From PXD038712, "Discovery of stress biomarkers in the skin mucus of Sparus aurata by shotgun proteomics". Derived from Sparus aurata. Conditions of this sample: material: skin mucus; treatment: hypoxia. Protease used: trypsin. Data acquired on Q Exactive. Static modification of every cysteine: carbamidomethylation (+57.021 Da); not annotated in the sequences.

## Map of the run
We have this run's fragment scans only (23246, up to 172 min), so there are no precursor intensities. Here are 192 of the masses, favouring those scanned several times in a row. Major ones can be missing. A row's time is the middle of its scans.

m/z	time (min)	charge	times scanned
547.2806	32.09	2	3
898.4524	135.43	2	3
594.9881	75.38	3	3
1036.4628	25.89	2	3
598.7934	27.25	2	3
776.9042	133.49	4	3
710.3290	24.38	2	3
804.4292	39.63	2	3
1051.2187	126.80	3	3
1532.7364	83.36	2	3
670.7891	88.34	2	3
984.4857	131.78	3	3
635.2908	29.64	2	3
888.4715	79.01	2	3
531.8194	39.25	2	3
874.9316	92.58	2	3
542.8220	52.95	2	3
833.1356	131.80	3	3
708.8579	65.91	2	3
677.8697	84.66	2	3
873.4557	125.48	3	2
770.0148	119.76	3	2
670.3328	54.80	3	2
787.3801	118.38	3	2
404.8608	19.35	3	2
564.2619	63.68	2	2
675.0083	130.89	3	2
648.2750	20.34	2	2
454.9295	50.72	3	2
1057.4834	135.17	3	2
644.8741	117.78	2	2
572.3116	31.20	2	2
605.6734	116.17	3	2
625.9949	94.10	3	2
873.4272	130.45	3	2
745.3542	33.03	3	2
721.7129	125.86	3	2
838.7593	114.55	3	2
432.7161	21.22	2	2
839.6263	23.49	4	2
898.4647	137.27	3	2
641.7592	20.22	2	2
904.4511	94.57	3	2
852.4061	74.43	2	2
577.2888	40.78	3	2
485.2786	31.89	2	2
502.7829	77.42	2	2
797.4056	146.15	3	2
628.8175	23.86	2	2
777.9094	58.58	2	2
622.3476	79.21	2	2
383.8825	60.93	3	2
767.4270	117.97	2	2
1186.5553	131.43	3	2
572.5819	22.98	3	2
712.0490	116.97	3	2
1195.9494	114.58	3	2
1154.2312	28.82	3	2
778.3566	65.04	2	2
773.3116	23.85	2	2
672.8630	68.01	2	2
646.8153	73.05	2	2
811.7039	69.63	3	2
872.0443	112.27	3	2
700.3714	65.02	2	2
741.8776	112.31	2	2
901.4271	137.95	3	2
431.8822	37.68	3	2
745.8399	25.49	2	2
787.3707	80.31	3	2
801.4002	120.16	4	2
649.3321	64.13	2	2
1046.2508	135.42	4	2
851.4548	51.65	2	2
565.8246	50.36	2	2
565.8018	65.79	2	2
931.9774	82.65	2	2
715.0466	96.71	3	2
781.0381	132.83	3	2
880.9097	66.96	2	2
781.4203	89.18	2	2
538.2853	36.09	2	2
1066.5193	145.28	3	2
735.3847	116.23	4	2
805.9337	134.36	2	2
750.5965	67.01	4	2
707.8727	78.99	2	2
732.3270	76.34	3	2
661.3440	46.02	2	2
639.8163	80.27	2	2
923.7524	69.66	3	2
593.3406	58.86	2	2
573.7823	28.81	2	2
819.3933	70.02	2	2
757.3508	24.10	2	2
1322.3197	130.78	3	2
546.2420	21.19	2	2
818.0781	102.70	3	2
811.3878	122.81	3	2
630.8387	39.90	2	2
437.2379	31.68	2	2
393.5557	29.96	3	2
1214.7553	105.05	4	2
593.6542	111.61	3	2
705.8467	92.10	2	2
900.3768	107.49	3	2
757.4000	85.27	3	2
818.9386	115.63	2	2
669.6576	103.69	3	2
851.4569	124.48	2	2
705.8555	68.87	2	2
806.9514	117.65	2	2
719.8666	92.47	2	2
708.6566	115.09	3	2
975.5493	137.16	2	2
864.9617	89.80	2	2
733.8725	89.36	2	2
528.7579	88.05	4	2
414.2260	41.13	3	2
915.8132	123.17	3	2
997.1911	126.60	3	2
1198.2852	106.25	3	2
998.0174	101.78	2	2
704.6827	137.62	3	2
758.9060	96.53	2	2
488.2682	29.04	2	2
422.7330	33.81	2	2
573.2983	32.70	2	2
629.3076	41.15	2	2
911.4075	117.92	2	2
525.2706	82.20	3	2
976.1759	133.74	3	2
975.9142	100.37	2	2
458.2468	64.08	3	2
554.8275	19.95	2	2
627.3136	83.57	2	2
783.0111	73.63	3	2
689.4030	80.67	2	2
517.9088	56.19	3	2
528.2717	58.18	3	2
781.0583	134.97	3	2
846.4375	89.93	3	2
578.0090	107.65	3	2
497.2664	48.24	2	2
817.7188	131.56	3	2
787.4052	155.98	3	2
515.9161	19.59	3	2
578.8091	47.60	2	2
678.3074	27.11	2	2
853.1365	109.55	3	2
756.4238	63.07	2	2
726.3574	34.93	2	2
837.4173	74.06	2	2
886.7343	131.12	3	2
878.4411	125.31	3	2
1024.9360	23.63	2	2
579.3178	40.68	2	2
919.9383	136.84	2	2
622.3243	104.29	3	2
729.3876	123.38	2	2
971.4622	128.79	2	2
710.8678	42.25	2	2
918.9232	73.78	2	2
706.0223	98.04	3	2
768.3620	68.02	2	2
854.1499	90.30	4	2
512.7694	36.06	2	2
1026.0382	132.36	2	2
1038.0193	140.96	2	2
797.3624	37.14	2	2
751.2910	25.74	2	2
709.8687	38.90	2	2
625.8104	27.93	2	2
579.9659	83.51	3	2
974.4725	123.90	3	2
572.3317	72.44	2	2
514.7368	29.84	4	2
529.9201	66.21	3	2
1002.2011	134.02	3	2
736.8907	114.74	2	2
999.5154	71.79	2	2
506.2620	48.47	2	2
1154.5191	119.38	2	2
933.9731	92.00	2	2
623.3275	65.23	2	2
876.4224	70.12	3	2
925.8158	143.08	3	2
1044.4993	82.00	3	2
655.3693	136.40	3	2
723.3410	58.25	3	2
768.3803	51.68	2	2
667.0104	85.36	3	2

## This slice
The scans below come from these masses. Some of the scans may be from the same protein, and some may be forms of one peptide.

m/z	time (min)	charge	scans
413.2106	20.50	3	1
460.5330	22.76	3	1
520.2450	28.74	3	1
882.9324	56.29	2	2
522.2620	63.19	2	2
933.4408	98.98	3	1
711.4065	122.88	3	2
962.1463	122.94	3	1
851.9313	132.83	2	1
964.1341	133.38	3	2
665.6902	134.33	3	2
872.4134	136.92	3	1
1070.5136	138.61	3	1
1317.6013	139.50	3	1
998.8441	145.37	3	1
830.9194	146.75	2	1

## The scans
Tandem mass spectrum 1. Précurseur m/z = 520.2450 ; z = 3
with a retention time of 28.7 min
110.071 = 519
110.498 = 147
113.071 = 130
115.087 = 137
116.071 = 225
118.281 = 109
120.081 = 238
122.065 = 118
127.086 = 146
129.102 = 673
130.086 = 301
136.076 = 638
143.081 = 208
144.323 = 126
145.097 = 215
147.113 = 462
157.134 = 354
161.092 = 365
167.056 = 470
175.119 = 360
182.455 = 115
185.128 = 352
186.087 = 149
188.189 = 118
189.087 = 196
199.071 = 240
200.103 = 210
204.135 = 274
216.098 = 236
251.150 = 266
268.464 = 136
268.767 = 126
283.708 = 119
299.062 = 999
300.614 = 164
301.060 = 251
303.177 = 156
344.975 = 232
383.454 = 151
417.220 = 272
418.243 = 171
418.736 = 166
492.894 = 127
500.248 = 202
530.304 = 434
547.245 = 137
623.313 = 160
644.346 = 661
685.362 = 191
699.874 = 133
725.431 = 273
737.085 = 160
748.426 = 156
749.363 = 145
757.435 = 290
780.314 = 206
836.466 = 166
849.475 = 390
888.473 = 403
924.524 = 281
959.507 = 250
Ranked matches:
#1 TNCSHAMLNINQR - 99%
Protein: Arginine--tRNA ligase, cytoplasmic (RARS1, A0A671U902)
Fragment annotation: y(1) at 175.119, y(2) at 303.177, y(3) at 417.220, y(4) at 530.304, y(5) at 644.346, y(6) at 757.435, y(7) at 888.473, y(8) at 959.507, b(2) at 216.098, b(5)++ at 300.614, b(2)-NH3 at 199.071, immonium H at 110.071

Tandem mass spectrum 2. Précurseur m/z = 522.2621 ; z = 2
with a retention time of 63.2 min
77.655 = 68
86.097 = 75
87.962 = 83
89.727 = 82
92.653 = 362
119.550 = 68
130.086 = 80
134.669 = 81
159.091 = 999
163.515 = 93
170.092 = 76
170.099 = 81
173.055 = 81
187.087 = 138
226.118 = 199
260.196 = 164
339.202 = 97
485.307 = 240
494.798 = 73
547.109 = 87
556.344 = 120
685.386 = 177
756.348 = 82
Ranked matches:
#1 DGWEAPQIK - 99%
Protein: Branched-chain-amino-acid aminotransferase (BCAT2, A0A671XCP9)
Fragment annotation: y(2) at 260.196, y(4) at 485.307, y(5) at 556.344, y(6) at 685.386, b(2) at 173.055, y(1)-NH3 at 130.086, internal PQ at 226.118, internal PQI at 339.202, immonium L/I at 86.097, immonium W at 159.091

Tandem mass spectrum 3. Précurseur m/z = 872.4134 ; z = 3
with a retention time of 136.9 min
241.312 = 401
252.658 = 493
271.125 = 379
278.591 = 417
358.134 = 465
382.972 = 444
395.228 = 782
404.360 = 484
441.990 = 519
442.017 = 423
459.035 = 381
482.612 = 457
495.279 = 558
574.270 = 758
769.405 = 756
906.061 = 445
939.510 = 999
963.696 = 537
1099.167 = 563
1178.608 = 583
Ranked matches:
#1 TEEEAFAWNNEVQQGLSSSIFTK - 60%
Protein: aldehyde dehydrogenase (NAD(+)) (ALDH7A1, A0A671URL5), if the peptide is right
Fragment annotation: y(3) at 395.228, y(7) at 769.405, y(9) at 939.510, y(11)-NH3 at 1178.608, internal NNE at 358.134

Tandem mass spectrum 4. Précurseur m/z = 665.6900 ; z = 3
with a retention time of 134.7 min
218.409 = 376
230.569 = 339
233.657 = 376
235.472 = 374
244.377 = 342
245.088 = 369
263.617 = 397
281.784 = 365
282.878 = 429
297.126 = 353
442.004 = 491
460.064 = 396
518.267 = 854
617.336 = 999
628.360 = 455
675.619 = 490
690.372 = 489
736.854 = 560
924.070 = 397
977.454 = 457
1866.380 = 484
Ranked matches:
#1 FRPNIFQFTNIVSNAAR - 60%
Protein: Isochorismatase domain containing 2 (ISOC2, A0A671WEM9), if the peptide is right
Fragment annotation: y(5) at 518.267, y(6) at 617.336, b(5) at 628.360

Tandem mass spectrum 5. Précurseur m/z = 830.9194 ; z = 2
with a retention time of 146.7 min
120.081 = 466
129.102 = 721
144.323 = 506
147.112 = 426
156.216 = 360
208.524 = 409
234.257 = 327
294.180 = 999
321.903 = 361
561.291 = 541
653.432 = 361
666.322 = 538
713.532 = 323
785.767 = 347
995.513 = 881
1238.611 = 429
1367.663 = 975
Ranked matches:
#1 [Gln->pyro-Glu]-QSLLDLARDWGEFK - 90%
Protein: Branched-chain-amino-acid aminotransferase (BCAT2, A0A671XCP9)
Fragment annotation: y(1) at 147.112, y(2) at 294.180, y(5) at 666.322, y(9)++ at 561.291, b(9) at 995.513, b(11) at 1238.611, b(12) at 1367.663, y(1)-H2O at 129.102, immonium F at 120.081

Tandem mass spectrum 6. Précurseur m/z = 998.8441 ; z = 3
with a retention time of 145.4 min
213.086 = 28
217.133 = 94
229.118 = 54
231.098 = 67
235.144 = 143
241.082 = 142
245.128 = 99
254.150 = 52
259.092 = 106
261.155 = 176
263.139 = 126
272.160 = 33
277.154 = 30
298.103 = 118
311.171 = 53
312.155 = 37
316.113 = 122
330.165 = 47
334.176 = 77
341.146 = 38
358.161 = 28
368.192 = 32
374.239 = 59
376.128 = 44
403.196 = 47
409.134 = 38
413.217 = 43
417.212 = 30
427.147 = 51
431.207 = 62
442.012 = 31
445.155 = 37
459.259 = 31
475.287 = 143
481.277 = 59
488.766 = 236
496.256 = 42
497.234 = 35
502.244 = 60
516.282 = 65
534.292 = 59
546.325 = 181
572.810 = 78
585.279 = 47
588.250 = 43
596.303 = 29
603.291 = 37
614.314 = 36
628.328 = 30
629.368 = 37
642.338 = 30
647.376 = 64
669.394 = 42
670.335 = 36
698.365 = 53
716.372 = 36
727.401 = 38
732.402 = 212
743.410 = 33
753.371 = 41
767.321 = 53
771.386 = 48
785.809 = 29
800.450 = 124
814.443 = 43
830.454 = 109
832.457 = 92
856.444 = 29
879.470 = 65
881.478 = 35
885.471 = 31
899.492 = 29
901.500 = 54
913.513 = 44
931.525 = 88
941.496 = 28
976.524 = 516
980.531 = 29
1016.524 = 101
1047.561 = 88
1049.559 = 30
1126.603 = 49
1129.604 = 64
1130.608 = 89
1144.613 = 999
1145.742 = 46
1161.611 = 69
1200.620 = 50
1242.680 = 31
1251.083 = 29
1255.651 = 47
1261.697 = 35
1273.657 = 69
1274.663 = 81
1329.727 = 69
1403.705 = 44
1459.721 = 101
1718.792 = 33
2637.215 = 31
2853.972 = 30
Ranked matches:
#1 FICSQM[Oxidation]PNEVLQSISIIDTPGILSGEK picked at isotope +2 - 40%
#2 FICSQMP[Oxidation]NEVLQSISIIDTPGILSGEK picked at isotope +2 - 35%
Protein: EH-domain containing 4 (ehd4, A0A671V8X3), if the peptide is right
Fragment annotation for the first candidate: y(8) at 800.450, y(9) at 901.500, y(10) at 1016.524, y(11) at 1129.604, y(12) at 1242.680, y(13) at 1329.727, b(2) at 261.155, y(11) 13C at 1130.608

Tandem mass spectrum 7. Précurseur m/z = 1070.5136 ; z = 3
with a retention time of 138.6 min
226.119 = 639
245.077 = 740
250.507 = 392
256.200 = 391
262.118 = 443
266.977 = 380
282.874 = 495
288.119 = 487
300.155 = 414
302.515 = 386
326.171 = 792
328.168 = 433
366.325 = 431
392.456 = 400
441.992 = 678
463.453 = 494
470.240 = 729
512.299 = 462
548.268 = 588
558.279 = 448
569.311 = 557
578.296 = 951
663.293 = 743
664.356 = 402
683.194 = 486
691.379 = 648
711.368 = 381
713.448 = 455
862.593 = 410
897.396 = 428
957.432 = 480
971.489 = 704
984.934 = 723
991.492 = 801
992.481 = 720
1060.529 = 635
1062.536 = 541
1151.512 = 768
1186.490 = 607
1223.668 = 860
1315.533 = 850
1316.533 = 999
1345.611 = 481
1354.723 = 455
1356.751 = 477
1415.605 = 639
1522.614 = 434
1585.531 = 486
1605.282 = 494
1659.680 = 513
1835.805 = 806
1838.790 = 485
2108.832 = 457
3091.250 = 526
Ranked matches:
#1 IVAEVLEQNNLPGAICSM[Oxidation]TCGGADIGTAMAK picked at isotope +2 - 45%
#2 IVAEVLEQNNLP[Oxidation]GAICSMTCGGADIGTAMAK picked at isotope +2 - 15%
Protein: aldehyde dehydrogenase (NAD(+)) (ALDH7A1, A0A671URL5), if the peptide is right
Fragment annotation for the first candidate: y(6) at 578.296, y(7) at 691.379, y(11) at 991.492, y(12) at 1151.512, b(5) at 512.299, b(11) at 1223.668, a(3) at 256.200

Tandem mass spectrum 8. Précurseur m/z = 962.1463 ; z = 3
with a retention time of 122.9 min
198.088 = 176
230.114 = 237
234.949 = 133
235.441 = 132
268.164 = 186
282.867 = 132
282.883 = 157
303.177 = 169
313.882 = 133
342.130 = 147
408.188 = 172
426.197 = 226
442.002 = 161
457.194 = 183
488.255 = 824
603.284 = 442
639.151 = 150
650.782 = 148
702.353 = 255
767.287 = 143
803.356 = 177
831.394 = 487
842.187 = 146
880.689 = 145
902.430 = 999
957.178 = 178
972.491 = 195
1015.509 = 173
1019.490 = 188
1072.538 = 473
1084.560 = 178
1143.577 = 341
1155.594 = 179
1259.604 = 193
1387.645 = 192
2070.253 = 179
Ranked matches:
#1 EVQSLQSQALALTQEDAGLAEVDGQQR - 90%
Protein: Spectrin beta chain (SPTBN2, A0A671YL46)
Fragment annotation: y(2) at 303.177, y(4) at 488.255, y(5) at 603.284, y(6) at 702.353, y(7) at 831.394, y(8) at 902.430, y(9) at 1015.509, y(10) at 1072.538, y(11) at 1143.577, y(13) at 1387.645, b(10) at 1084.560, b(11) at 1155.594, b(4)-H2O at 426.197, internal TQ at 230.114

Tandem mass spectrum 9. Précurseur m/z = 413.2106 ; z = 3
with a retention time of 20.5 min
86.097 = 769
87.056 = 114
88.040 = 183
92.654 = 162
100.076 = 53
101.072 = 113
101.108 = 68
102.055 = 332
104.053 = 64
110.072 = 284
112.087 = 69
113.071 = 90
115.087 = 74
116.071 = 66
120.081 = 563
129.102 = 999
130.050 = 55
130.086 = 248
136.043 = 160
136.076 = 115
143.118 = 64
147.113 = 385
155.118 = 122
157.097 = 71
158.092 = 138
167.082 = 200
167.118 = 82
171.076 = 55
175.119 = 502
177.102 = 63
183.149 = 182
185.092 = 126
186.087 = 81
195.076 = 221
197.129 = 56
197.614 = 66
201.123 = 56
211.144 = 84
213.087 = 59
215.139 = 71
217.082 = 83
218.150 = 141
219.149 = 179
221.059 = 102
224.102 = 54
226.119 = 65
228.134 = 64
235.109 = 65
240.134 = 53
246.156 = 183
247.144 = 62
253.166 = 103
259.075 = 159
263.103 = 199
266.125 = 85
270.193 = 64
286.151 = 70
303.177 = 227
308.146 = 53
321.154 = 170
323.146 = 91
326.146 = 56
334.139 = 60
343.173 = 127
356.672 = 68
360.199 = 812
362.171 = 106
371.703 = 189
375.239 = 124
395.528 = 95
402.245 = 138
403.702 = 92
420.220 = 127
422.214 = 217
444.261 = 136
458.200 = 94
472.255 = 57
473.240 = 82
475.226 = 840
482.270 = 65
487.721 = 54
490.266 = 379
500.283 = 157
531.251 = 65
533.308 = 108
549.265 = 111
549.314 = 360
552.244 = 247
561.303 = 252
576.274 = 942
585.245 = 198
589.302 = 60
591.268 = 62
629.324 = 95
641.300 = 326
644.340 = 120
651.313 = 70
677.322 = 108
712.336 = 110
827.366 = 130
Ranked matches:
#1 KVFDATTDNAR - 99%
Protein: Keratin 18a, tandem duplicate 1 (LOC115585319, A0A671U6B7) (or a close relative)
Fragment annotation: y(1) at 175.119, y(2) at 246.156, y(3) at 360.199, y(4) at 475.226, y(5) at 576.274, y(6) at 677.322, b(3) at 375.239, b(4) at 490.266, b(5) at 561.303, y(1)-NH3 at 158.092, y(3)-NH3 at 343.173, y(4)-NH3 at 458.200, b(2)-NH3 at 211.144, b(4)-H2O at 472.255, b(4)-NH3 at 473.240, b(6)-H2O at 644.340, a(1) at 101.108, a(5) at 533.308, internal FDA at 334.139, internal VFD at 362.171, immonium N at 87.056, immonium D at 88.040, immonium R-NH3 at 112.087, immonium F at 120.081

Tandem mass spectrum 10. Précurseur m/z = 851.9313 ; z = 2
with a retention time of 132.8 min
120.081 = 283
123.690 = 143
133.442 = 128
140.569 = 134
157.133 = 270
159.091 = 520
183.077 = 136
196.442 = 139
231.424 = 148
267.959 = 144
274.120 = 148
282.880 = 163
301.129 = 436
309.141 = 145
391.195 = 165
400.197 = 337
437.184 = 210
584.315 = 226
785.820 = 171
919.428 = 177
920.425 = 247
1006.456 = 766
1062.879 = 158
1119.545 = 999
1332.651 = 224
Ranked matches:
#1 AIWNVISWENVSER - 90%
Protein: Superoxide dismutase (Mn-SOD, M9P0B0)
Fragment annotation: y(3) at 391.195, y(7) at 919.428, y(8) at 1006.456, y(9) at 1119.545, y(11) at 1332.651, b(5) at 584.315, a(2) at 157.133, internal SW at 274.120, internal WN at 301.129, internal WNV at 400.197, immonium W at 159.091

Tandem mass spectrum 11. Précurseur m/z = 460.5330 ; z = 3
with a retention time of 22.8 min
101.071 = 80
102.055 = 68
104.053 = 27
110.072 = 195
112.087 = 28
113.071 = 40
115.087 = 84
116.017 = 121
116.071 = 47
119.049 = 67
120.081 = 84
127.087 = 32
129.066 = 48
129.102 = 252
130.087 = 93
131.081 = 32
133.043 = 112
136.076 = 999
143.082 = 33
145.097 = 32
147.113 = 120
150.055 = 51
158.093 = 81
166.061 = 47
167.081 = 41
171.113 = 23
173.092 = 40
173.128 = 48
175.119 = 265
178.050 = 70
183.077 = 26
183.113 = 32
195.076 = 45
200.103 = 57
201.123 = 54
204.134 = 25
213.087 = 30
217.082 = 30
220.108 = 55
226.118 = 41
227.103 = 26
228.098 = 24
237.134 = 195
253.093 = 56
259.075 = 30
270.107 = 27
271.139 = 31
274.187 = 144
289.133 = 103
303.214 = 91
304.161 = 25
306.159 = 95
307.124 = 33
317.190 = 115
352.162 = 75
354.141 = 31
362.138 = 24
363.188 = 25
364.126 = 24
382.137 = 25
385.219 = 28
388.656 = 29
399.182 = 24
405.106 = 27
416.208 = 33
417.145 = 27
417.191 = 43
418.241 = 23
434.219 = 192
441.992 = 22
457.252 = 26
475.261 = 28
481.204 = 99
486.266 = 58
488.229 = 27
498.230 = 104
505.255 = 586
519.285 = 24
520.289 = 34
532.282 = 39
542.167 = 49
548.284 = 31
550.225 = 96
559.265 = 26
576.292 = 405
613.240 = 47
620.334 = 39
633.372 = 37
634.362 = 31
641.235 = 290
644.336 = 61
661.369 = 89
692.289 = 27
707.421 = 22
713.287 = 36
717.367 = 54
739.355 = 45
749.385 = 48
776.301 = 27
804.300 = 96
Ranked matches:
#1 VHDECYAAQMR - 99%
Protein: Phospholipase A2 (A0A671U7E5)
Fragment annotation: y(1) at 175.119, y(2) at 306.159, y(3) at 434.219, y(4) at 505.255, y(5) at 576.292, y(6) at 739.355, b(2) at 237.134, b(3) at 352.162, b(4) at 481.204, b(5) at 641.235, b(6) at 804.300, y(1)-NH3 at 158.093, y(2)-NH3 at 289.133, y(3)-H2O at 416.208, y(3)-NH3 at 417.191, y(4)-NH3 at 488.229, y(5)-NH3 at 559.265, a(5) at 613.240, a(6) at 776.301, internal AA-CO at 115.087, internal AA at 143.082, internal AQ at 200.103, internal HD at 253.093, internal AAQ at 271.139, internal HDE-H2O at 364.126, internal HDE at 382.137, internal DEC at 405.106, internal HDEC at 542.167, immonium Q at 101.071, immonium E at 102.055, immonium M at 104.053, immonium H at 110.072, immonium R-NH3 at 112.087, immonium C(cam) at 133.043, immonium Y at 136.076
Another precursor seems to contribute: IDRYLPTTDKR (3+, m/z 459.92): y(2) at 303.214, b(3) at 385.219, y(3) at 418.241, y(4) at 519.285, b(4) at 548.284, y(5) at 620.334, b(5) at 661.369

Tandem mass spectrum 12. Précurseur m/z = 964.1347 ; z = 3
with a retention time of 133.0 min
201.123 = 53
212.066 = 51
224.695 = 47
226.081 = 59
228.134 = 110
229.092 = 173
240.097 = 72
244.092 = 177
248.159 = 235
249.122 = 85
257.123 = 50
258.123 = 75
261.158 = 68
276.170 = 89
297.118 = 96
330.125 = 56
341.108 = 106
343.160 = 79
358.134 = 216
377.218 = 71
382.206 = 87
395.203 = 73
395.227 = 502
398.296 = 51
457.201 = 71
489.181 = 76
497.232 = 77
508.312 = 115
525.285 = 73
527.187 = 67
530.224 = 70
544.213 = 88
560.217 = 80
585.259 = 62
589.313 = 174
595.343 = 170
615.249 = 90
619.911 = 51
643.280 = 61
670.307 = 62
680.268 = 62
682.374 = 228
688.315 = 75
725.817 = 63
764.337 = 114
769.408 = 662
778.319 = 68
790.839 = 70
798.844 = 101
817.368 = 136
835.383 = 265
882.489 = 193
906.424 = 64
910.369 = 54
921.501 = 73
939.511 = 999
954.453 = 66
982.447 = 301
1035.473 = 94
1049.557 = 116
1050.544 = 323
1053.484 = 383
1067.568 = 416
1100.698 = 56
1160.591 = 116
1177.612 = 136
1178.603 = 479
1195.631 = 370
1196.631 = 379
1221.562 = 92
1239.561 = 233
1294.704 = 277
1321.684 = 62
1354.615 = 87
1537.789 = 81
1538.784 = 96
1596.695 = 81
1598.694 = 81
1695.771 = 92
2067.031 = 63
Ranked matches:
#1 FKTEEEAFAWNNEVQQGLSSSIFTK - 99%
Protein: aldehyde dehydrogenase (NAD(+)) (ALDH7A1, A0A671URL5)
Fragment annotation: y(2) at 248.159, y(3) at 395.227, y(4) at 508.312, y(5) at 595.343, y(6) at 682.374, y(7) at 769.408, y(8) at 882.489, y(9) at 939.511, y(10) at 1067.568, y(11) at 1195.631, y(12) at 1294.704, y(14) at 1537.789, b(2) at 276.170, b(3) at 377.218, b(6) at 764.337, b(7) at 835.383, b(8) at 982.447, b(9) at 1053.484, b(10) at 1239.561, b(13) at 1596.695, b(13)++ at 798.844, b(14) at 1695.771, y(9)-H2O at 921.501, y(10)-H2O at 1049.557, y(10)-NH3 at 1050.544, y(10)-H2O++ at 525.285, y(11)-H2O at 1177.612, y(11)-NH3 at 1178.603, y(11)-H2O++ at 589.313, b(7)-H2O at 817.368, b(9)-H2O at 1035.473, b(10)-H2O at 1221.562, b(12)-NH3++ at 725.817, a(8) at 954.453, internal LS at 201.123, internal NE-H2O at 226.081, internal VQ at 228.134, internal NN at 229.092, internal NE at 244.092, internal FT at 249.122, internal QQ at 257.123, internal AW at 258.123, internal IF at 261.158, internal NEV at 343.160, internal NNE at 358.134, internal NNEV at 457.201, internal TEEE at 489.181, internal WNNE at 544.213, y(11) 13C at 1196.631, y(14) 13C at 1538.784

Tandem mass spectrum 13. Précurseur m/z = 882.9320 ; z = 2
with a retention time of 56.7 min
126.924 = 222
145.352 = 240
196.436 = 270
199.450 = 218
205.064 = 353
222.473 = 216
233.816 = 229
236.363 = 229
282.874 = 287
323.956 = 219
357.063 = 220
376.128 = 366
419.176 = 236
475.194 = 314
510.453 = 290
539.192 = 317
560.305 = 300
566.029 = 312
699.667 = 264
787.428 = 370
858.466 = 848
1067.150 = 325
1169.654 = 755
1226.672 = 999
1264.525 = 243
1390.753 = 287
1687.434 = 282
Ranked matches:
#1 M[Oxidation]GGNYGPTIAVQNEAVK - 90%
Protein: Branched-chain-amino-acid aminotransferase (BCAT2, A0A671XCP9)
Fragment annotation: y(5) at 560.305, y(7) at 787.428, y(8) at 858.466, y(11) at 1169.654, y(12) at 1226.672, b(2) at 205.064, b(4) at 376.128, b(5) at 539.192, b(5)-CH4SO at 475.194

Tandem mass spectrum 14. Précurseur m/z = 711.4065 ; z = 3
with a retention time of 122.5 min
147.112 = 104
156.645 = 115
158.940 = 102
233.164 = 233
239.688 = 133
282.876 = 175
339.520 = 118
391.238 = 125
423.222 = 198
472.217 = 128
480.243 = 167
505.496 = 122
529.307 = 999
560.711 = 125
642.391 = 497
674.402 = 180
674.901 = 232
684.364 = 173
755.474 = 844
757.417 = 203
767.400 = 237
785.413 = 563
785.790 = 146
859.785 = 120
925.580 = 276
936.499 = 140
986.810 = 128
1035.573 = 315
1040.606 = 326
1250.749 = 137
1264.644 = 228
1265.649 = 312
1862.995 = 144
Ranked matches:
#1 GERELVTPPLDGIILPGVTR - 99%
Protein: Branched-chain-amino-acid aminotransferase (BCAT2, A0A671XCP9)
Fragment annotation: y(5) at 529.307, y(6) at 642.391, y(7) at 755.474, y(9) at 925.580, y(10) at 1040.606, y(12) at 1250.749, y(13)++ at 674.402, b(4) at 472.217, b(6) at 684.364, b(7) at 785.413, b(12) at 1264.644, b(7)-H2O at 767.400, a(7) at 757.417, internal PPLD at 423.222, internal PPLDG at 480.243, y(13)++ 13C at 674.901, b(12) 13C at 1265.649

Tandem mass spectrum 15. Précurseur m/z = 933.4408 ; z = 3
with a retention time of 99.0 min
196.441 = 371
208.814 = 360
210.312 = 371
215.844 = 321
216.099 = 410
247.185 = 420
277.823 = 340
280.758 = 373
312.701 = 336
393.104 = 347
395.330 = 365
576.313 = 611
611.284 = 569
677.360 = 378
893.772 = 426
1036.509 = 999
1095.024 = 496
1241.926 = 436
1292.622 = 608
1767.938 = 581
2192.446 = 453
Ranked matches:
#1 VPNNGEPQADFSHLQQPFDTPAFNK - 60%
Protein: Nardilysin b (N-arginine dibasic convertase) (NRDC, A0A671VPY5), if the peptide is right
Fragment annotation: y(5) at 576.313, y(6) at 677.360, y(9) at 1036.509, y(11) at 1292.622

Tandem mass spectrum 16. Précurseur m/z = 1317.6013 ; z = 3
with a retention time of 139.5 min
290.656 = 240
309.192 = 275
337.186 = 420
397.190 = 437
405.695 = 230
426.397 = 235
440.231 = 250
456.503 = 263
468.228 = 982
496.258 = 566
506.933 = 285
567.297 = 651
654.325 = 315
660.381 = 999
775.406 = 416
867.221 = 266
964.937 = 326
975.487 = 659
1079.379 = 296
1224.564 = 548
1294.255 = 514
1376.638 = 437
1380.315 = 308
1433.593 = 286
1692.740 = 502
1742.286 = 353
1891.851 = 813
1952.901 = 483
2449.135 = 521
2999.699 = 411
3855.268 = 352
Ranked matches:
#1 APPAMVSGGAFEGSQDGPFGHGYGEGISAGADAEDWIVSR picked at isotope +1 - 50%
#2 APPAMVSGGAFEGSQ[Deamidated]DGPFGHGYGEGISAGADAEDWIVSR - 35%
Protein: EH-domain containing 4 (ehd4, A0A671V8X3)
Fragment annotation for the first candidate: y(5) at 660.381, y(6) at 775.406, y(8) at 975.487, y(13) at 1376.638, y(19) at 1952.901, y(24)++ at 1224.564, b(4) at 337.186, b(5) at 468.228, b(6) at 567.297, b(7) at 654.325, a(4) at 309.192, a(5) at 440.231, internal PPAM at 397.190, internal PPAMV at 496.258

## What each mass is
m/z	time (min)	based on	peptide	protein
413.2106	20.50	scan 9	KVFDATTDNAR	Keratin 18a, tandem duplicate 1 (A0A671U6B7) (or a close relative)
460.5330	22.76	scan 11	VHDECYAAQMR	Phospholipase A2 (A0A671U7E5)
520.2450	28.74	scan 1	TNCSHAMLNINQR	RARS1
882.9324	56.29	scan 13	M[Oxidation]GGNYGPTIAVQNEAVK	BCAT2
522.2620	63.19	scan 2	DGWEAPQIK	BCAT2
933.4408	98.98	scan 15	VPNNGEPQADFSHLQQPFDTPAFNK (uncertain)	NRDC, if the peptide is right
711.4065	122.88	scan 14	GERELVTPPLDGIILPGVTR	BCAT2
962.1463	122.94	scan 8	EVQSLQSQALALTQEDAGLAEVDGQQR	SPTBN2
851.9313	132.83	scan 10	AIWNVISWENVSER	Mn-SOD
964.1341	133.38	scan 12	FKTEEEAFAWNNEVQQGLSSSIFTK	ALDH7A1
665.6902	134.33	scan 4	FRPNIFQFTNIVSNAAR (uncertain)	ISOC2, if the peptide is right
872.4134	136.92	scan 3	TEEEAFAWNNEVQQGLSSSIFTK (uncertain)	ALDH7A1, if the peptide is right
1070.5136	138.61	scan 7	IVAEVLEQNNLPGAICSM[Oxidation]TCGGADIGTAMAK picked at isotope +2 (only a guess)	ALDH7A1, if the peptide is right
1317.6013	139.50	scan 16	APPAMVSGGAFEGSQDGPFGHGYGEGISAGADAEDWIVSR picked at isotope +1 (uncertain)	ehd4
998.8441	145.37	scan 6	FICSQM[Oxidation]PNEVLQSISIIDTPGILSGEK picked at isotope +2 (only a guess)	ehd4, if the peptide is right
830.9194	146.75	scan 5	[Gln->pyro-Glu]-QSLLDLARDWGEFK	BCAT2

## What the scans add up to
- Scans 2, 5, 13 and 14: 4 peptides of Branched-chain-amino-acid aminotransferase (BCAT2, A0A671XCP9). These scans cover residues 70-78, 227-243 and 276-309 of its 390 residues.